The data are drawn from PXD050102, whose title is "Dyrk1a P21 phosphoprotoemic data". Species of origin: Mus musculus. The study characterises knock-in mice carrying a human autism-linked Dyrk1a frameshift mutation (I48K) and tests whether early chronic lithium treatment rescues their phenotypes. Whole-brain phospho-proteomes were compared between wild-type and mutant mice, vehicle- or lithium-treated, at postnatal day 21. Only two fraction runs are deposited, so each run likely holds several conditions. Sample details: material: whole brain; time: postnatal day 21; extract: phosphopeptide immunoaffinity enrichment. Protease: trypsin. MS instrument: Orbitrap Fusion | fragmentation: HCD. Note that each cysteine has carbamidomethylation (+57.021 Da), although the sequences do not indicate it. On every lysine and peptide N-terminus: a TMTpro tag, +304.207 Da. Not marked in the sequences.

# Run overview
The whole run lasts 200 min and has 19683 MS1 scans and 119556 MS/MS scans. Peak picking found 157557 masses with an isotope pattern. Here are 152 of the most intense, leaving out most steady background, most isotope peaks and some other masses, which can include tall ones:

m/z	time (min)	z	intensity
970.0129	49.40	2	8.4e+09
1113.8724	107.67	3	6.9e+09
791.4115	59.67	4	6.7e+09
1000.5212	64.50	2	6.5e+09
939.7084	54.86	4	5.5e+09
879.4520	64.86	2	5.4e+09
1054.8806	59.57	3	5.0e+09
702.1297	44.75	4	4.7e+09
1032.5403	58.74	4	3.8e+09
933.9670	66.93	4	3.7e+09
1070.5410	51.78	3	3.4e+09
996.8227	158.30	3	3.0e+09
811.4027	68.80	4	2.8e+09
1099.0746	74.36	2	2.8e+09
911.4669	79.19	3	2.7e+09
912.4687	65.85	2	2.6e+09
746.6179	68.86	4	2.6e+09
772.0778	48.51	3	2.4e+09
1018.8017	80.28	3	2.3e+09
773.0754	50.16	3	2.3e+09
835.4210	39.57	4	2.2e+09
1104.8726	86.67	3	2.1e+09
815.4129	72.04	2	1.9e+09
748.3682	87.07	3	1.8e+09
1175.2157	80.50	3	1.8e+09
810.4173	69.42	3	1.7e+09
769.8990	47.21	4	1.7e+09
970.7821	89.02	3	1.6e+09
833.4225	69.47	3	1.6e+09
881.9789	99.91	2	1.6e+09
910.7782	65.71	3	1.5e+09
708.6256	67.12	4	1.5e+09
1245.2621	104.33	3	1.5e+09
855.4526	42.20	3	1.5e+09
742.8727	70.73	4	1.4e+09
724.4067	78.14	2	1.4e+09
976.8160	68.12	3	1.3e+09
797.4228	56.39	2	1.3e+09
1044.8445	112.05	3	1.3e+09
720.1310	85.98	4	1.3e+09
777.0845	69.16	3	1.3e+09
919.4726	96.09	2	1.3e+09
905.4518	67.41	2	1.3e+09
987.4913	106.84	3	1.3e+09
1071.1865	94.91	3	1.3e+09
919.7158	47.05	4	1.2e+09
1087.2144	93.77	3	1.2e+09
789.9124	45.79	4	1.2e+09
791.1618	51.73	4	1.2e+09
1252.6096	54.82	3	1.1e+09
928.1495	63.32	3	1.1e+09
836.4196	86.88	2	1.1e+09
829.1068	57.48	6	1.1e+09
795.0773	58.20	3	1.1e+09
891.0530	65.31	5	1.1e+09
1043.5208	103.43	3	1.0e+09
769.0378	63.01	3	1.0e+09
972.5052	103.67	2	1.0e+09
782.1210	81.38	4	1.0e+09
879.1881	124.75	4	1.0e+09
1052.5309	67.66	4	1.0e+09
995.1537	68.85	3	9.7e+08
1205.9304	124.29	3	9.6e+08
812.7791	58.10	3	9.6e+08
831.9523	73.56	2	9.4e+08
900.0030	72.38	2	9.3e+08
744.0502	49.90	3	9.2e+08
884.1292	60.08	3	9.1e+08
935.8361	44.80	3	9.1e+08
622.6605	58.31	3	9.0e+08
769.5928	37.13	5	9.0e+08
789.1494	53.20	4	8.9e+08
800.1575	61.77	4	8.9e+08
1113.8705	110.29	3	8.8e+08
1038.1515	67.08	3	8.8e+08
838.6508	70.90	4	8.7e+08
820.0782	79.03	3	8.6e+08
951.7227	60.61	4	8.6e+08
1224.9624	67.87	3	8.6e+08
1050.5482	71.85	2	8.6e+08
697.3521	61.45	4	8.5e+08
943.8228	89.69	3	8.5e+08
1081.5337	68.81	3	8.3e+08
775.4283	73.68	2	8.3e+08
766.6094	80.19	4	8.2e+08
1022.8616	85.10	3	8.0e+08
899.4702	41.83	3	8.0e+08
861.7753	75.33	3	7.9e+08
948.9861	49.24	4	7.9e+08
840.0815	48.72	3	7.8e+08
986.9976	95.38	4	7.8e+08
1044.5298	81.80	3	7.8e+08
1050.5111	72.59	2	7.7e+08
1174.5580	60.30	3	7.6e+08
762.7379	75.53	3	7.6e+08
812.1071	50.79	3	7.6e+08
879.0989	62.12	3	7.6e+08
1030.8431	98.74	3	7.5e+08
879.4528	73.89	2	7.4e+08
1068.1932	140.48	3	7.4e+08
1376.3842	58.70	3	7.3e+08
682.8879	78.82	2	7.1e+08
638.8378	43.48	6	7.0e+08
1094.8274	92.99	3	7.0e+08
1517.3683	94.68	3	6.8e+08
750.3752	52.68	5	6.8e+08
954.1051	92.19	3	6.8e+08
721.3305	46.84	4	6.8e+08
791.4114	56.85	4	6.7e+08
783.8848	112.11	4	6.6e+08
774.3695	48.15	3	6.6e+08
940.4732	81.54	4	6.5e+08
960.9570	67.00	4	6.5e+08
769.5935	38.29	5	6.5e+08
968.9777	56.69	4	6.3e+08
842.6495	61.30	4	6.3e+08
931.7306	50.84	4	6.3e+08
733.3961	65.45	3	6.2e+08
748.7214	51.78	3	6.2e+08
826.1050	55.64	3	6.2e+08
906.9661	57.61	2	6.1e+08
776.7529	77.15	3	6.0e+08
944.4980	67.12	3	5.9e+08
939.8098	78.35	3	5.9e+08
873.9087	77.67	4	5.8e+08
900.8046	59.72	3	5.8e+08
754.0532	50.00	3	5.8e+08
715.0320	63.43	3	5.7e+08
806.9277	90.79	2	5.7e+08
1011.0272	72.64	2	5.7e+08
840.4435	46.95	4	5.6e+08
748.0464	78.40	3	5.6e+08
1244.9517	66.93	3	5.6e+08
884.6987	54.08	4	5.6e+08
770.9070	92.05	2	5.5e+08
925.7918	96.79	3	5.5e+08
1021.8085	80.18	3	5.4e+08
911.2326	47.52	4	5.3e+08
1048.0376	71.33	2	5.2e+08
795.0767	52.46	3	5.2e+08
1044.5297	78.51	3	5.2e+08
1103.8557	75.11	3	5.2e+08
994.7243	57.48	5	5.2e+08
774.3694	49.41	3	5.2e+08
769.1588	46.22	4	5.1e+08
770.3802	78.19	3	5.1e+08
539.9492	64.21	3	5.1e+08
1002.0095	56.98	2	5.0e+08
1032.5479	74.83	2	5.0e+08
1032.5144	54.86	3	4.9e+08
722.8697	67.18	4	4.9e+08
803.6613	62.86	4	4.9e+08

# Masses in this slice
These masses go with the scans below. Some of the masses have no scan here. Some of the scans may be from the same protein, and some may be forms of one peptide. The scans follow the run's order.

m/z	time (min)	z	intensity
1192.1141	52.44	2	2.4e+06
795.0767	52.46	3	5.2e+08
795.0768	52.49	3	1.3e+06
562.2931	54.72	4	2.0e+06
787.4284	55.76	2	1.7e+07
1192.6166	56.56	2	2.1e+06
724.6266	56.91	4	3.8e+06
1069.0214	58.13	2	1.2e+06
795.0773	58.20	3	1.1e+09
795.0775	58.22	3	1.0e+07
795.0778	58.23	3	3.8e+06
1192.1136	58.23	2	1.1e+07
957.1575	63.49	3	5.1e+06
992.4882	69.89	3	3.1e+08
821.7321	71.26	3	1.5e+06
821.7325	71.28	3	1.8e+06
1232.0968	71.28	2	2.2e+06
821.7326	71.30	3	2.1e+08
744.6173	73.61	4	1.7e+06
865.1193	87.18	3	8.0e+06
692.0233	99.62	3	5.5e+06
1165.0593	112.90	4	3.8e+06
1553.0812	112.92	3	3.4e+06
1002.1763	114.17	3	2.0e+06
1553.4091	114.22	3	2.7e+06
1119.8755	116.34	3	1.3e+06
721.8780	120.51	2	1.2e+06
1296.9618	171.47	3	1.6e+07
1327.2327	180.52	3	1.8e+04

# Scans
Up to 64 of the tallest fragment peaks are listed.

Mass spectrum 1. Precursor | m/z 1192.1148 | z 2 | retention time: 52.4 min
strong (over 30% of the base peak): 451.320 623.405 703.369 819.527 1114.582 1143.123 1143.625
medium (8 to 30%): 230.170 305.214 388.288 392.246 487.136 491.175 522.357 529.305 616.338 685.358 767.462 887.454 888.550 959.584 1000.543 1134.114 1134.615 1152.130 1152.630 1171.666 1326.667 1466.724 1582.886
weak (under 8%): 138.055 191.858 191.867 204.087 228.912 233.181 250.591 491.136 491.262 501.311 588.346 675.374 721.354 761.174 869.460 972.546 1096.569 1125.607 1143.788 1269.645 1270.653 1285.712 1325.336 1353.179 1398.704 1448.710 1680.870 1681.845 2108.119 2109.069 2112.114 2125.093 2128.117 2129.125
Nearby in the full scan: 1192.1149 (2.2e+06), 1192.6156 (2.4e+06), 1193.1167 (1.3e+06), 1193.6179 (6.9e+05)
Call: SHSSPSLNPDAS(ph)PVTAK
Assignment confidence: very high, 99%
Marked peaks:
451.320	y1
522.357	y2
623.405	y3
819.527	y5
1269.645	y9
392.246	b1
529.305	b2
616.338	b3
703.369	b4
887.454	b6
1000.543	b7
1114.582	b8
1326.667	b10
888.550	y6-H3PO4
959.584	y7-H3PO4
1171.666	y9-H3PO4
1285.712	y10-H3PO4
1582.886	y13-H3PO4
685.358	b4-H2O
1096.569	b8-H2O
1466.724	b12-H3PO4
501.311	a2
588.346	a3
675.374	a4
972.546	a7
1143.123	p-H3PO4²⁺
305.214	intact tag
1143.625	p-H3PO4²⁺ 13C
1270.653	y9 13C

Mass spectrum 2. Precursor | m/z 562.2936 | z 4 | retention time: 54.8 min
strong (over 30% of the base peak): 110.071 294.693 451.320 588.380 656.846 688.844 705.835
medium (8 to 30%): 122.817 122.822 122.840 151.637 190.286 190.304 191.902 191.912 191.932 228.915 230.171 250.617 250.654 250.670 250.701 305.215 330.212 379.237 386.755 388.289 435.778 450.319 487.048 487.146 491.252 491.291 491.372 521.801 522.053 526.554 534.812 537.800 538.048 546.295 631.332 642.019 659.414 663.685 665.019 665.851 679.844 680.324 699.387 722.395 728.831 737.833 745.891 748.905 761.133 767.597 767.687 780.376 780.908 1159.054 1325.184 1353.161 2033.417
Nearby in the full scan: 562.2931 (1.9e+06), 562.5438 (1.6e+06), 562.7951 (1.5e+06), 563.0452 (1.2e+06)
Call: RINS(ph)LM(ox)DEDIAHK
Assignment confidence: very high, 99%
Marked peaks:
451.320	y1
588.380	y2
294.693	y2²⁺
659.414	y3
330.212	y3²⁺
386.755	y4²⁺
680.324	b8²⁺
737.833	b9²⁺
379.237	b4-H3PO4²⁺
435.778	b5-H3PO4²⁺
631.332	b8-H3PO4²⁺
688.844	b9-H3PO4²⁺
728.831	b9-H2O²⁺
780.908	b11-H3PO4²⁺
537.800	p-H3PO4⁴⁺
546.295	p-CH4SO⁴⁺
110.071	imm H
305.215	intact tag
538.048	p-H3PO4⁴⁺ 13C

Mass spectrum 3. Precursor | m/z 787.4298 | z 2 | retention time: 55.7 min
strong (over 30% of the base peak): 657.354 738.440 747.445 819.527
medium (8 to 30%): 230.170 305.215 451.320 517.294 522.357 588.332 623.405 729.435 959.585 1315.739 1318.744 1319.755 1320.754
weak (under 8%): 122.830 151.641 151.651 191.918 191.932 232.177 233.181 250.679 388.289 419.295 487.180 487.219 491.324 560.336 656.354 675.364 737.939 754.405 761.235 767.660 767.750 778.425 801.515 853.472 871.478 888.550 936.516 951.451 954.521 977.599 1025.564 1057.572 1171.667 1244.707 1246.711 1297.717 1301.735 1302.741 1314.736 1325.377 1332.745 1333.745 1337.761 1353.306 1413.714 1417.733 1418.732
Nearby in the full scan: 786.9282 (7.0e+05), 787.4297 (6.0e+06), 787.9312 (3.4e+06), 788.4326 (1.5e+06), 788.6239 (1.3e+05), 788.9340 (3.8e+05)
Compared with scan 1, the neutral mass is about 809.37 Da lighter. Shared peaks include scan 1's y1, y2, y3 and y5. Shifted by that mass: that scan's b10 to 517.294 (b2 here).
Call: PDAS(ph)PVTAK
Assignment confidence: very high, 99%
Marked peaks:
451.320	y1
522.357	y2
623.405	y3
819.527	y5
1057.572	y7
517.294	b2
588.332	b3
951.451	b6
801.515	y5-H2O
888.550	y6-H3PO4
959.585	y7-H3PO4
657.354	b4-H3PO4
754.405	b5-H3PO4
853.472	b6-H3PO4
954.521	b7-H3PO4
1025.564	b8-H3PO4
560.336	a3
738.440	p-H3PO4²⁺
778.425	p-H2O²⁺
305.215	intact tag

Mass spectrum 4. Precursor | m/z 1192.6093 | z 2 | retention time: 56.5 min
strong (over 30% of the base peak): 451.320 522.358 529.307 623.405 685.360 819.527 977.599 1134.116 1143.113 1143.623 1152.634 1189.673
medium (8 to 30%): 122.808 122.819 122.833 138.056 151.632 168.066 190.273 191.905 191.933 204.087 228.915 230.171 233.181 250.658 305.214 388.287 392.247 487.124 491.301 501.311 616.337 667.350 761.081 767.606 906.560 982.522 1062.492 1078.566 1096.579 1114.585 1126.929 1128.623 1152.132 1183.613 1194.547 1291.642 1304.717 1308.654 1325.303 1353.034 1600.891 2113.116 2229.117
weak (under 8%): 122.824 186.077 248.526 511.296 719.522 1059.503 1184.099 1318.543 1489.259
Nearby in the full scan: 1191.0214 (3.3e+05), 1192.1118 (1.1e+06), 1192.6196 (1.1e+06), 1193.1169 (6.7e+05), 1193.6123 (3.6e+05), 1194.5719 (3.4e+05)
Call: SHSS(ph)PSLNPDASPVTAK via the M+1 peak
Assignment confidence: very high, 99%
Marked peaks:
451.320	y1
522.358	y2
623.405	y3
819.527	y5
906.560	y6
977.599	y7
1189.673	y9
1600.891	y13
392.247	b1
529.307	b2
616.337	b3
1194.547	b8
511.296	b2-H2O
685.360	b4-H3PO4
982.522	b7-H3PO4
1062.492	b7-H2O
1096.579	b8-H3PO4
1308.654	b10-H3PO4
501.311	a2
1143.113	p-H3PO4²⁺
305.214	intact tag
1143.623	p-H3PO4²⁺ 13C

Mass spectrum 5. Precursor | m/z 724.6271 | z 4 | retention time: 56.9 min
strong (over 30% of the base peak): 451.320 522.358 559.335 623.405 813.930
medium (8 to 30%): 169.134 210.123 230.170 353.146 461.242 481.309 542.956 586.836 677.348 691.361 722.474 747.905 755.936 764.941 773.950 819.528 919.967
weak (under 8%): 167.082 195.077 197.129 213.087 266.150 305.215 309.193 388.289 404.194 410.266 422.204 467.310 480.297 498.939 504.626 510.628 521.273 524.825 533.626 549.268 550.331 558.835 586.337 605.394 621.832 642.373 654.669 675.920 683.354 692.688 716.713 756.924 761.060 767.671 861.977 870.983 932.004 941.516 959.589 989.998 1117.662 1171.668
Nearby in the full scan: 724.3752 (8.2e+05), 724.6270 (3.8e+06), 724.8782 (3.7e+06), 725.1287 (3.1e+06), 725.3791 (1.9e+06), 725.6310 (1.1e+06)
Compared with scan 1, the neutral mass is about 512.26 Da heavier. Recurring here: scan 1's y1, y2, y3 and y5.
Call: KSHSS(ph)PSLNPDAS(ph)PVTAK
Assignment confidence: high, 95%
Marked peaks:
451.320	y1
522.358	y2
623.405	y3
722.474	y4
819.528	y5
410.266	y5²⁺
481.309	b3²⁺
524.825	b4²⁺
813.930	b9²⁺
542.956	b9³⁺
919.967	b11²⁺
605.394	y3-H2O
959.589	y7-H3PO4
480.297	y7-H3PO4²⁺
1171.668	y9-H3PO4
586.337	y9-H3PO4²⁺
1117.662	b5-H3PO4
559.335	b5-H3PO4²⁺
691.361	b7-H2O²⁺
747.905	b8-H2O²⁺
764.941	b9-H3PO4²⁺
870.983	b11-H3PO4²⁺
989.998	b13-H3PO4²⁺
169.134	int(PV-CO)
197.129	int(PV)
213.087	int(PD)
305.215	intact tag
586.836	y9-H3PO4²⁺ 13C

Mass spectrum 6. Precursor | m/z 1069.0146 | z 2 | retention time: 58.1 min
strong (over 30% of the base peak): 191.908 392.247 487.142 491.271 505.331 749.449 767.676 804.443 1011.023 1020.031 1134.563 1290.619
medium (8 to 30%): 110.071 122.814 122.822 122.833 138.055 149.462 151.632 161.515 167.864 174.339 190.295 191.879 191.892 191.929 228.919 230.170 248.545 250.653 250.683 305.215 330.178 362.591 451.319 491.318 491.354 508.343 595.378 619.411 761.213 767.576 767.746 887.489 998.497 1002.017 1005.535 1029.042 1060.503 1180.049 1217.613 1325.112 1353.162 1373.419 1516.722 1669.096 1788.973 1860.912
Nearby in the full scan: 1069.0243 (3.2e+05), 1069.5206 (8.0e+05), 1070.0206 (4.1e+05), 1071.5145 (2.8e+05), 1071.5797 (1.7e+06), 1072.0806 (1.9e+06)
Call: SLPSDGTGDSS(ph)PGSGK
Assignment confidence: high, 85%
Alternatives: SLPSDGTGDS(ph)SPGSGK - very low, 10%
Same sequence; the site is what is uncertain.
Marked peaks (top candidate):
451.319	y1
508.343	y2
595.378	y3
749.449	y5
392.247	b1
505.331	b2
804.443	b5
1134.563	b9
491.318	y2-NH3
1290.619	b11-H3PO4
1020.031	p-H3PO4²⁺
1060.503	p-NH3²⁺
305.215	intact tag

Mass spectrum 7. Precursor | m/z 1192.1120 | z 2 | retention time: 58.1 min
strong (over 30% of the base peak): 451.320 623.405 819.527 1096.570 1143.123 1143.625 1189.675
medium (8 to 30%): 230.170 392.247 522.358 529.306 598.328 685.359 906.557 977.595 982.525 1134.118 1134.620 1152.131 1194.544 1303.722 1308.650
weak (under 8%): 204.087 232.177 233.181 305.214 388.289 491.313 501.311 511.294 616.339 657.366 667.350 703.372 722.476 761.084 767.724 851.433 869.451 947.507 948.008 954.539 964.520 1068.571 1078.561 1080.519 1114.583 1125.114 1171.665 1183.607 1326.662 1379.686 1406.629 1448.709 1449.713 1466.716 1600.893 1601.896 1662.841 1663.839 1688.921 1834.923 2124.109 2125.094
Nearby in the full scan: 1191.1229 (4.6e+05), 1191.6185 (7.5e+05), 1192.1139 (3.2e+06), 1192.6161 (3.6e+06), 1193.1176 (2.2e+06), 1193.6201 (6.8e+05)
The same precursor as scan 1, but 6 min later. A modification may sit on another residue here, which would move the fragments between the two sites. Recurring here: scan 1's b1, b2, b3, y1, y2, y3 and y5.
Call: SHSS(ph)PSLNPDASPVTAK
Assignment confidence: high, 85%
Alternatives: SHSSPS(ph)LNPDASPVTAK - very low, 15%
Same sequence; the site is what is uncertain.
Marked peaks (top candidate):
451.320	y1
522.358	y2
623.405	y3
722.476	y4
819.527	y5
906.557	y6
977.595	y7
1189.675	y9
1303.722	y10
1600.893	y13
392.247	b1
529.306	b2
616.339	b3
1194.544	b8
1406.629	b10
1171.665	y9-H2O
947.507	y16-H3PO4²⁺
511.294	b2-H2O
598.328	b3-H2O
685.359	b4-H3PO4
869.451	b6-H3PO4
982.525	b7-H3PO4
1096.570	b8-H3PO4
1308.650	b10-H3PO4
1379.686	b11-H3PO4
1466.716	b12-H3PO4
1662.841	b14-H3PO4
1834.923	b16-H3PO4
501.311	a2
1143.123	p-H3PO4²⁺
1183.607	p-NH3²⁺
305.214	intact tag
948.008	y16-H3PO4²⁺ 13C
1143.625	p-H3PO4²⁺ 13C
1601.896	y13 13C
1663.839	b14-H3PO4 13C

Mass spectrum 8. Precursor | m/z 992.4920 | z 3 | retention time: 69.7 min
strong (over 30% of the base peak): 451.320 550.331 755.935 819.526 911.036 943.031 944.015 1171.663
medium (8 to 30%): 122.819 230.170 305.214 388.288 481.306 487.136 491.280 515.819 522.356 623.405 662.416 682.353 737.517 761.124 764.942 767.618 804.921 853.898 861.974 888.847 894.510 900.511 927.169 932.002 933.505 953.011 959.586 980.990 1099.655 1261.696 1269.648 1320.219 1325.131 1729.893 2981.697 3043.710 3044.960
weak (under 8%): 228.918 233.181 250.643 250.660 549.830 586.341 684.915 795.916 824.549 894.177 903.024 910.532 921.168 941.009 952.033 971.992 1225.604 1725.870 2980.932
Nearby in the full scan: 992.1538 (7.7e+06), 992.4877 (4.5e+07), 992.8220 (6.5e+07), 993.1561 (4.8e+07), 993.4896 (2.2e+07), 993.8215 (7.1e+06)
Relative to scan 5, this peptide measures about 79.97 Da heavier. Shared peaks include scan 5's b3²⁺, y1, y2, y3 and y5.
Call: KSHS(ph)S(ph)PSLNPDAS(ph)PVTAK
Assignment confidence: moderate, 70%
Alternatives: KSHS(ph)SPS(ph)LNPDAS(ph)PVTAK - very low, 25%
Same sequence; the site is what is uncertain.
Marked peaks (top candidate):
451.320	y1
522.356	y2
623.405	y3
819.526	y5
1269.648	y9
737.517	b1
824.549	b2
481.306	b3²⁺
959.586	y7-H3PO4
1171.663	y9-H3PO4
586.341	y9-H3PO4²⁺
515.819	b4-H3PO4²⁺
804.921	b9-H3PO4²⁺
305.214	intact tag

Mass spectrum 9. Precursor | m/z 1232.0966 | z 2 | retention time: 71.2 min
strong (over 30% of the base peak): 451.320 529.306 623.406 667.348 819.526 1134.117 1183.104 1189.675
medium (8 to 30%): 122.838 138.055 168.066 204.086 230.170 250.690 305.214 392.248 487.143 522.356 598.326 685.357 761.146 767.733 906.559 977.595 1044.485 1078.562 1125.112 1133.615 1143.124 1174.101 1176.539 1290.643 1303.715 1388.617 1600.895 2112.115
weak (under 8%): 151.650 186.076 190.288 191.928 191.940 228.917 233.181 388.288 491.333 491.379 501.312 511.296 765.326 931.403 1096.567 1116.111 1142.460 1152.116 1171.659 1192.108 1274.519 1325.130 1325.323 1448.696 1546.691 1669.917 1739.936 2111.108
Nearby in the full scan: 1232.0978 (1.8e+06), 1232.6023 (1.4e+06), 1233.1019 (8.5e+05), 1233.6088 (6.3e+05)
Compared with scan 1, this peptide measures about 79.96 Da heavier. The peaks in common include that scan's b1, b2, y1, y2, y3 and y5.
Call: SHS(ph)S(ph)PSLNPDASPVTAK
Assignment confidence: high, 90%
Marked peaks:
451.320	y1
522.356	y2
623.406	y3
819.526	y5
906.559	y6
977.595	y7
1189.675	y9
1303.715	y10
1600.895	y13
392.248	b1
529.306	b2
1274.519	b8
1171.659	y9-H2O
1669.917	y14-H3PO4
511.296	b2-H2O
598.326	b3-H3PO4
765.326	b4-H3PO4
1142.460	b7-H2O
1176.539	b8-H3PO4
1388.617	b10-H3PO4
1546.691	b12-H3PO4
501.312	a2
1183.104	p-H3PO4²⁺
305.214	intact tag

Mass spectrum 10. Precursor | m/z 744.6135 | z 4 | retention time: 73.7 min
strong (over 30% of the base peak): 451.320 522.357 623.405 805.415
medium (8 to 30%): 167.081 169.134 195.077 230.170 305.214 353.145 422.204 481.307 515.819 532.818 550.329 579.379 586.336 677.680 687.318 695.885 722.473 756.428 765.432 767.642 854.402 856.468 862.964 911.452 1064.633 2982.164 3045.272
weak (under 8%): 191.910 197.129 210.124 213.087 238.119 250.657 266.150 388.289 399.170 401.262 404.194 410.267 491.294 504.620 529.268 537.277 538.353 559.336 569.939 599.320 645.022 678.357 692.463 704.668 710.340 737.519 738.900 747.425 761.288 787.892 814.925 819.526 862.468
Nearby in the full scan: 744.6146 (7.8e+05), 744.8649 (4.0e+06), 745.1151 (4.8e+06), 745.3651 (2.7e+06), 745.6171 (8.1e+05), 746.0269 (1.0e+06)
Call: KSHS(ph)S(ph)PSLNPDAS(ph)PVTAK
Assignment confidence: low, 40%
Alternatives: KSHS(ph)S(ph)PS(ph)LNPDASPVTAK - very low, 25%; KSHS(ph)SPS(ph)LNPDAS(ph)PVTAK - very low, 20%; KSHSS(ph)PS(ph)LNPDAS(ph)PVTAK - very low, 5%
Same sequence; the site is what is uncertain.
Marked peaks (top candidate):
451.320	y1
522.357	y2
623.405	y3
722.473	y4
819.526	y5
410.267	y5²⁺
737.519	b1
481.307	b3²⁺
401.262	y5-H2O²⁺
586.336	y9-H3PO4²⁺
515.819	b4-H3PO4²⁺
599.320	b5-H3PO4²⁺
787.892	b8-H2O²⁺
305.214	intact tag

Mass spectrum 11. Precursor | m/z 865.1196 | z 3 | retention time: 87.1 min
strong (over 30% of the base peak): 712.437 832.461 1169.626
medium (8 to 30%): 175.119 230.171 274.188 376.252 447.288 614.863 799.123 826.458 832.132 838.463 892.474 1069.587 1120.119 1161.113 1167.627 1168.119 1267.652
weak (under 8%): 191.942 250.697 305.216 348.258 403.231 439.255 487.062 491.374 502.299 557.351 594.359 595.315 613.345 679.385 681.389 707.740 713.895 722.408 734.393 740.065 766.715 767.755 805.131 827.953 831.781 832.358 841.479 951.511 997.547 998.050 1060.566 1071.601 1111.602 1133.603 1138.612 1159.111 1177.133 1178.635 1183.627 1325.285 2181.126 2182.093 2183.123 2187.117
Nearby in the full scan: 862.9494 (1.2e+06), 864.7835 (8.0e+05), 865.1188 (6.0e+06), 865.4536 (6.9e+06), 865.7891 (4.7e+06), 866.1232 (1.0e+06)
Call: unidentified

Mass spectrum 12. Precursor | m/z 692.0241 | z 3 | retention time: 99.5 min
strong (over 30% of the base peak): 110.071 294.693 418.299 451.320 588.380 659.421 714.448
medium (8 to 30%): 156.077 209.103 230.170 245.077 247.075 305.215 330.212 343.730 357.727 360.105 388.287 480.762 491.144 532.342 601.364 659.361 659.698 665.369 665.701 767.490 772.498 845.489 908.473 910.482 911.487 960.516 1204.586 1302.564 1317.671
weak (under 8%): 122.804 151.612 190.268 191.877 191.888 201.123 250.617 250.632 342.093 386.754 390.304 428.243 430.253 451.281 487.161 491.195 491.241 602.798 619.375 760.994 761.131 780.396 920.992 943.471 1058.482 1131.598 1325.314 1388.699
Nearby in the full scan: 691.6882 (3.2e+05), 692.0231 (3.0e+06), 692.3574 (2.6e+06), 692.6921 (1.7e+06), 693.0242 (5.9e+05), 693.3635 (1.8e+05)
Compared with scan 2, this peptide measures about 172.09 Da lighter. Shared peaks include that scan's y1, y2, y2²⁺, y3, y3²⁺ and y4²⁺.
Call: INS(ph)LMDEDIAHK
Assignment confidence: very high, 99%
Marked peaks:
451.320	y1
588.380	y2
294.693	y2²⁺
659.421	y3
330.212	y3²⁺
772.498	y4
386.754	y4²⁺
1131.598	y7
418.299	b1
532.342	b2
943.471	b5
1058.482	b6
1302.564	b8
601.364	b3-H3PO4
714.448	b4-H3PO4
845.489	b5-H3PO4
960.516	b6-H3PO4
1204.586	b8-H3PO4
1317.671	b9-H3PO4
1388.699	b10-H3PO4
390.304	a1
659.361	p-H3PO4³⁺
209.103	int(AH)
245.077	int(DE)
247.075	int(MD)
342.093	int(DED-H2O)
360.105	int(DED)
491.144	int(MDED)
110.071	imm H
305.215	intact tag
659.698	p-H3PO4³⁺ 13C

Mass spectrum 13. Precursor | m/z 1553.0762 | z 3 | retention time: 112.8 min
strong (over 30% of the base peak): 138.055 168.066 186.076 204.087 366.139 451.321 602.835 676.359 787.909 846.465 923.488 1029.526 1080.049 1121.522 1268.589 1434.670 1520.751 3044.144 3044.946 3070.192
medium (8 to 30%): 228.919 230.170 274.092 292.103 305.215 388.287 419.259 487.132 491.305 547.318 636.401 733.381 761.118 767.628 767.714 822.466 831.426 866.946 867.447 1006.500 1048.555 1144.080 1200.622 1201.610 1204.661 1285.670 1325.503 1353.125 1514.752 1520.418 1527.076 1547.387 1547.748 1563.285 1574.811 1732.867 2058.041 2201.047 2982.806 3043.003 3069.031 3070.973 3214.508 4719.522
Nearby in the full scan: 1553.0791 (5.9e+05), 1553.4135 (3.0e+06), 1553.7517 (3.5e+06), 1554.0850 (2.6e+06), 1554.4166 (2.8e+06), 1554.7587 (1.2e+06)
Call: NQEGLCDFPS(ph)PENSQGILQTPDIASPSADRPEGEGQK
Assignment confidence: very high, 98%
Marked peaks:
451.321	y1
636.401	y3
822.466	y5
1048.555	y7
1204.661	y8
602.835	y8²⁺
1574.811	y12
787.909	y12²⁺
831.426	y13²⁺
1732.867	y14
866.946	y14²⁺
923.488	y15²⁺
2058.041	y17
1029.526	y17²⁺
1080.049	y18²⁺
1144.080	y19²⁺
1200.622	y20²⁺
1285.670	y22²⁺
1514.752	y26²⁺
1563.285	y27²⁺
419.259	b1
547.318	b2
676.359	b3
733.381	b4
846.465	b5
1006.500	b6
1121.522	b7
1268.589	b8
1434.670	b10-H3PO4
1520.418	p-H3PO4³⁺
1547.387	p-NH3³⁺
305.215	intact tag
867.447	y14²⁺ 13C
1520.751	p-H3PO4³⁺ 13C

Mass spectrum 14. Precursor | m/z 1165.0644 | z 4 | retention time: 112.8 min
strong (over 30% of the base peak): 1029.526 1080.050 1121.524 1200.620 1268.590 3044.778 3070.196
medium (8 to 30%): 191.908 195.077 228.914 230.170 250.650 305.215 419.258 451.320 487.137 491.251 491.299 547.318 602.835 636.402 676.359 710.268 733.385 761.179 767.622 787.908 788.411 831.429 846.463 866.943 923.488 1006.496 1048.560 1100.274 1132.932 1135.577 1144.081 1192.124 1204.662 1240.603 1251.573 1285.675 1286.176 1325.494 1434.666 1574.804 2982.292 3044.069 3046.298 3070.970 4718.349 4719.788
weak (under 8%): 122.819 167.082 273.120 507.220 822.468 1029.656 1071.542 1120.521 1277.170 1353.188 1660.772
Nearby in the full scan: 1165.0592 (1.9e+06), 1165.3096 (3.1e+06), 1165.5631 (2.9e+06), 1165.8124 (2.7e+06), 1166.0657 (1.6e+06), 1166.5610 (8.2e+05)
The same neutral mass as scan 13, at another charge and at about the same time. Shared peaks include scan 13's y13²⁺, y14²⁺, y15²⁺, y17²⁺, y18²⁺, y19²⁺, y20²⁺ and y22²⁺.
Call: NQEGLCDFPS(ph)PENSQGILQTPDIASPSADRPEGEGQK
Assignment confidence: high, 95%
Alternatives: NQEGLCDFPSPENS(ph)QGILQTPDIASPSADRPEGEGQK - very low, 5%
Same sequence; the site is what is uncertain.
Marked peaks (top candidate):
451.320	y1
636.402	y3
822.468	y5
1048.560	y7
1204.662	y8
602.835	y8²⁺
1574.804	y12
787.908	y12²⁺
831.429	y13²⁺
866.943	y14²⁺
923.488	y15²⁺
1029.526	y17²⁺
1080.050	y18²⁺
1144.081	y19²⁺
1200.620	y20²⁺
1285.675	y22²⁺
419.258	b1
547.318	b2
676.359	b3
733.385	b4
846.463	b5
1006.496	b6
1121.524	b7
1268.590	b8
1071.542	y18-NH3²⁺
1277.170	y22-NH3²⁺
1251.573	b8-NH3
1434.666	b10-H3PO4
1660.772	b12-H3PO4
1240.603	a8
273.120	int(SQG)
305.215	intact tag
788.411	y12²⁺ 13C
1286.176	y22²⁺ 13C

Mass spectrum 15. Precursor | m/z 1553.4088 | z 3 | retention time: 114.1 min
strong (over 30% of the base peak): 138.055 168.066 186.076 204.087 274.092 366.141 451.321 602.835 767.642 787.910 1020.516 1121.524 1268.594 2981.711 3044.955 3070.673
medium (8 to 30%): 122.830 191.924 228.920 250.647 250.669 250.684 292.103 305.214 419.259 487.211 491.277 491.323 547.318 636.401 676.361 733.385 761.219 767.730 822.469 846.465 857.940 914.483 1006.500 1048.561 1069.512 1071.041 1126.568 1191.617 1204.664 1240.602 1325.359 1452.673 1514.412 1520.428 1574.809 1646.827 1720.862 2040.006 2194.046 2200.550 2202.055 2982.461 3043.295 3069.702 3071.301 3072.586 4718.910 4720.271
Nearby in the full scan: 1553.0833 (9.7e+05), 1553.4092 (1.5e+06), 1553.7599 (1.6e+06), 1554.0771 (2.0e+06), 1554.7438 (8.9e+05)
Call: NQEGLCDFPSPENSQGILQTPDIAS(ph)PSADRPEGEGQK via the M+1 peak
Assignment confidence: moderate, 65%
Alternatives: NQEGLCDFPSPEN(deam)SQGILQTPDIAS(ph)PSADRPEGEGQK - very low, 25%; NQEGLCDFPSPENSQ(deam)GILQTPDIAS(ph)PSADRPEGEGQK - very low, 10%
The 1 Da shift has two readings: isotope or deamidation.
Marked peaks (top candidate):
451.321	y1
636.401	y3
822.469	y5
1048.561	y7
1204.664	y8
602.835	y8²⁺
1574.809	y12
787.910	y12²⁺
1069.512	y17²⁺
1240.602	y20²⁺
419.259	b1
547.318	b2
676.361	b3
733.385	b4
846.465	b5
1006.500	b6
1121.524	b7
1268.594	b8
1452.673	b10
857.940	y14-H3PO4²⁺
914.483	y15-H3PO4²⁺
1020.516	y17-H3PO4²⁺
1071.041	y18-H3PO4²⁺
1191.617	y20-H3PO4²⁺
1520.428	p-H3PO4³⁺
305.214	intact tag

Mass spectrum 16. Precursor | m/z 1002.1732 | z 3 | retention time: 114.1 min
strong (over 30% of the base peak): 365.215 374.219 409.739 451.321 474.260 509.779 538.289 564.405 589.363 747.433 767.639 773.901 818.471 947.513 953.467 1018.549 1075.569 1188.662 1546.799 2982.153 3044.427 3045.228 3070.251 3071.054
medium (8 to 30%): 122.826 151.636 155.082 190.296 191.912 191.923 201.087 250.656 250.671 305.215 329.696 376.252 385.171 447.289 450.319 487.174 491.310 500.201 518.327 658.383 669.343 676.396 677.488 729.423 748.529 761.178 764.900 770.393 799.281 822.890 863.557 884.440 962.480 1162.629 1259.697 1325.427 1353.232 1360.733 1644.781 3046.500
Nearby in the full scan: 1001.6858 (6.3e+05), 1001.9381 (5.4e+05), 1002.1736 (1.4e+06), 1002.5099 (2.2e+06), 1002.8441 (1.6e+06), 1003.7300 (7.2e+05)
Call: AAAASAAEAGIATPGTEDS(ph)DDALLK
Assignment confidence: high, 95%
Marked peaks:
451.321	y1
564.405	y2
677.488	y3
748.529	y4
863.557	y5
1644.781	y12
822.890	y12²⁺
376.252	b1
447.289	b2
518.327	b3
589.363	b4
676.396	b5
747.433	b6
818.471	b7
947.513	b8
1018.549	b9
1075.569	b10
1188.662	b11
1259.697	b12
1360.733	b13
1162.629	y8-H3PO4
1546.799	y12-H3PO4
773.901	y12-H3PO4²⁺
658.383	b5-H2O
729.423	b6-H2O
155.082	int(PG)
201.087	int(AE)
385.171	int(PGTE)
500.201	int(PGTED)
305.215	intact tag

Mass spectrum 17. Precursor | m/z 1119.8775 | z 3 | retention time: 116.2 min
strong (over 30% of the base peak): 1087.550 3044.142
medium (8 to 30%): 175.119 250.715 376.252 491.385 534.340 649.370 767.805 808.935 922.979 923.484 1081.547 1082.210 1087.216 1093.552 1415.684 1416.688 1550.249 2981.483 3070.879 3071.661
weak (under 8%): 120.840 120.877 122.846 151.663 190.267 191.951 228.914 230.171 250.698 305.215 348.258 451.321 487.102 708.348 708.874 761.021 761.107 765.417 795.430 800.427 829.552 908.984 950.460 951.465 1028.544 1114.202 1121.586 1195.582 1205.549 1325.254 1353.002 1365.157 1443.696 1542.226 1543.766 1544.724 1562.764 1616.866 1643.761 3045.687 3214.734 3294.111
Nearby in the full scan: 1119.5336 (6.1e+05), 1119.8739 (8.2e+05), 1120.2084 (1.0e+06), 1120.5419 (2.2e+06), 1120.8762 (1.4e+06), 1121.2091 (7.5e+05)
Call: APSERPGTSAGTLSPMPLGES(ph)GEDDVFLR
Assignment confidence: high, 90%
Marked peaks:
175.119	y1
534.340	y4
649.370	y5
950.460	y8
376.252	b1
708.874	b12²⁺
765.417	b13²⁺
1616.866	b14
808.935	b14²⁺
922.979	b16²⁺
1205.549	y11-H3PO4
1415.684	y13-H3PO4
708.348	y13-H3PO4²⁺
800.427	b14-NH3²⁺
1195.582	b21-H2O²⁺
348.258	a1
1087.216	p-H3PO4³⁺
1114.202	p-NH3³⁺
305.215	intact tag
923.484	b16²⁺ 13C
1416.688	y13-H3PO4 13C

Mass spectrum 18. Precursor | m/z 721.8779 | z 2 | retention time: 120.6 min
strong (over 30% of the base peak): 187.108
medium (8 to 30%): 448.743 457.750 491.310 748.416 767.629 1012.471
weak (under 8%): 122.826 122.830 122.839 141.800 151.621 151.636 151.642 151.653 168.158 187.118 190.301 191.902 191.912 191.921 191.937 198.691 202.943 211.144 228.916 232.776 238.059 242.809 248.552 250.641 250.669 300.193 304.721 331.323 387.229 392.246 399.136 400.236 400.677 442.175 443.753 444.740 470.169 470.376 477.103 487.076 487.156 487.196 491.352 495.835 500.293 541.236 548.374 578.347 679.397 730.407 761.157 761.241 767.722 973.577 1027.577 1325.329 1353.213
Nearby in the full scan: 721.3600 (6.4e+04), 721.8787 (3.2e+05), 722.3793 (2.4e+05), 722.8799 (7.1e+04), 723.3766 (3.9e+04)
Call: SVSTS(ph)PSILPA
Assignment confidence: high, 95%
Marked peaks:
187.108	y2
300.193	y3
392.246	b1
491.310	b2
578.347	b3
679.397	b4
748.416	b5-H3PO4
1012.471	b7-H2O
211.144	int(LP)

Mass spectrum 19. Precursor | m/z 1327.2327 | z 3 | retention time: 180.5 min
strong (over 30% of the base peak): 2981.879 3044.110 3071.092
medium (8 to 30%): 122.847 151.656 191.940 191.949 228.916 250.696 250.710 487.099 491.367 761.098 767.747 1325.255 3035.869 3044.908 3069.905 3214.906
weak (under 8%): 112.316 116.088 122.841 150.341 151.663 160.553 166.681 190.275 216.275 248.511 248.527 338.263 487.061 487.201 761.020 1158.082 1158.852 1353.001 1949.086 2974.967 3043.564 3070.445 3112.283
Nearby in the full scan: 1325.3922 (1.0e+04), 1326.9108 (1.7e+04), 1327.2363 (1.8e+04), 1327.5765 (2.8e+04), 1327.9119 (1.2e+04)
Call: no peptide assigned

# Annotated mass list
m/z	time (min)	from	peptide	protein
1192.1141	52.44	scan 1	SHSSPSLNPDAS(ph)PVTAK	Psd3
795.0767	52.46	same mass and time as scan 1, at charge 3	SHSSPSLNPDAS(ph)PVTAK	Psd3
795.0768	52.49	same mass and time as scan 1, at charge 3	SHSSPSLNPDAS(ph)PVTAK	Psd3
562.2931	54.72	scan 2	RINS(ph)LM(ox)DEDIAHK	Grid1
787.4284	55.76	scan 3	PDAS(ph)PVTAK	Psd3
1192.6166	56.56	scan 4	SHSS(ph)PSLNPDASPVTAK via the M+1 peak	Psd3
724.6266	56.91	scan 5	KSHSS(ph)PSLNPDAS(ph)PVTAK	Psd3
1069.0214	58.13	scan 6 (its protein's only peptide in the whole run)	SLPSDGTGDSS(ph)PGSGK (site uncertain)	Gprin3 (rests on one peptide)
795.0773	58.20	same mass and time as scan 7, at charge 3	SHSS(ph)PSLNPDASPVTAK (site uncertain)	Psd3
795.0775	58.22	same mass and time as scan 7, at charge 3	SHSS(ph)PSLNPDASPVTAK (site uncertain)	Psd3
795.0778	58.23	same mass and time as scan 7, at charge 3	SHSS(ph)PSLNPDASPVTAK (site uncertain)	Psd3
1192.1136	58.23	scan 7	SHSS(ph)PSLNPDASPVTAK (site uncertain)	Psd3
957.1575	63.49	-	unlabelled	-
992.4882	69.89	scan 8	KSHS(ph)S(ph)PSLNPDAS(ph)PVTAK (site uncertain)	Psd3
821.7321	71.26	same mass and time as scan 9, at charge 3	SHS(ph)S(ph)PSLNPDASPVTAK	Psd3
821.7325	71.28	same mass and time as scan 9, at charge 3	SHS(ph)S(ph)PSLNPDASPVTAK	Psd3
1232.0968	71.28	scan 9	SHS(ph)S(ph)PSLNPDASPVTAK	Psd3
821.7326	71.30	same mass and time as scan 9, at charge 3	SHS(ph)S(ph)PSLNPDASPVTAK	Psd3
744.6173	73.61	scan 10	KSHS(ph)S(ph)PSLNPDAS(ph)PVTAK (site uncertain)	Psd3
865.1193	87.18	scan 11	unlabelled	-
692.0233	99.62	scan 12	INS(ph)LMDEDIAHK	Grid1
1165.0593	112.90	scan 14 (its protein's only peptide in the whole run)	NQEGLCDFPS(ph)PENSQGILQTPDIASPSADRPEGEGQK (site uncertain)	Gprin3 (rests on one peptide)
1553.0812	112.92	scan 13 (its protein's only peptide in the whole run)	NQEGLCDFPS(ph)PENSQGILQTPDIASPSADRPEGEGQK	Gprin3 (rests on one peptide)
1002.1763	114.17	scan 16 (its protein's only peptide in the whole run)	AAAASAAEAGIATPGTEDS(ph)DDALLK	Psmd4 (rests on one peptide)
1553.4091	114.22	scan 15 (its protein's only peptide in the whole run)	NQEGLCDFPSPENSQGILQTPDIAS(ph)PSADRPEGEGQK via the M+1 peak (uncertain)	Gprin3 (rests on one peptide)
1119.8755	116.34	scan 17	APSERPGTSAGTLSPMPLGES(ph)GEDDVFLR	Psd3
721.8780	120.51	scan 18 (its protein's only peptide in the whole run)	SVSTS(ph)PSILPA	Gprin3 (rests on one peptide)
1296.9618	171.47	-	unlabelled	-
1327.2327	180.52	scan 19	unlabelled	-

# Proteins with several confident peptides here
- Scans 1, 3, 4, 5, 7, 8, 9, 10 and 17: 4 peptides of PH and SEC7 domain-containing protein 3 (Psd3, Q2PFD7). These scans cover residues 353-381 and 997-1014 of its 1037 residues.
- Scans 2 and 12: 2 peptides of Glutamate receptor ionotropic, delta-1 (Grid1, Q61627). These scans cover residues 879-891 of its 1009 residues.
- Scans 6, 13, 14, 15 and 18: 3 peptides of G protein-regulated inducer of neurite outgrowth 3 (Gprin3, Q8BWS5). These scans cover residues 181-217, 323-333 and 595-610 of its 763 residues.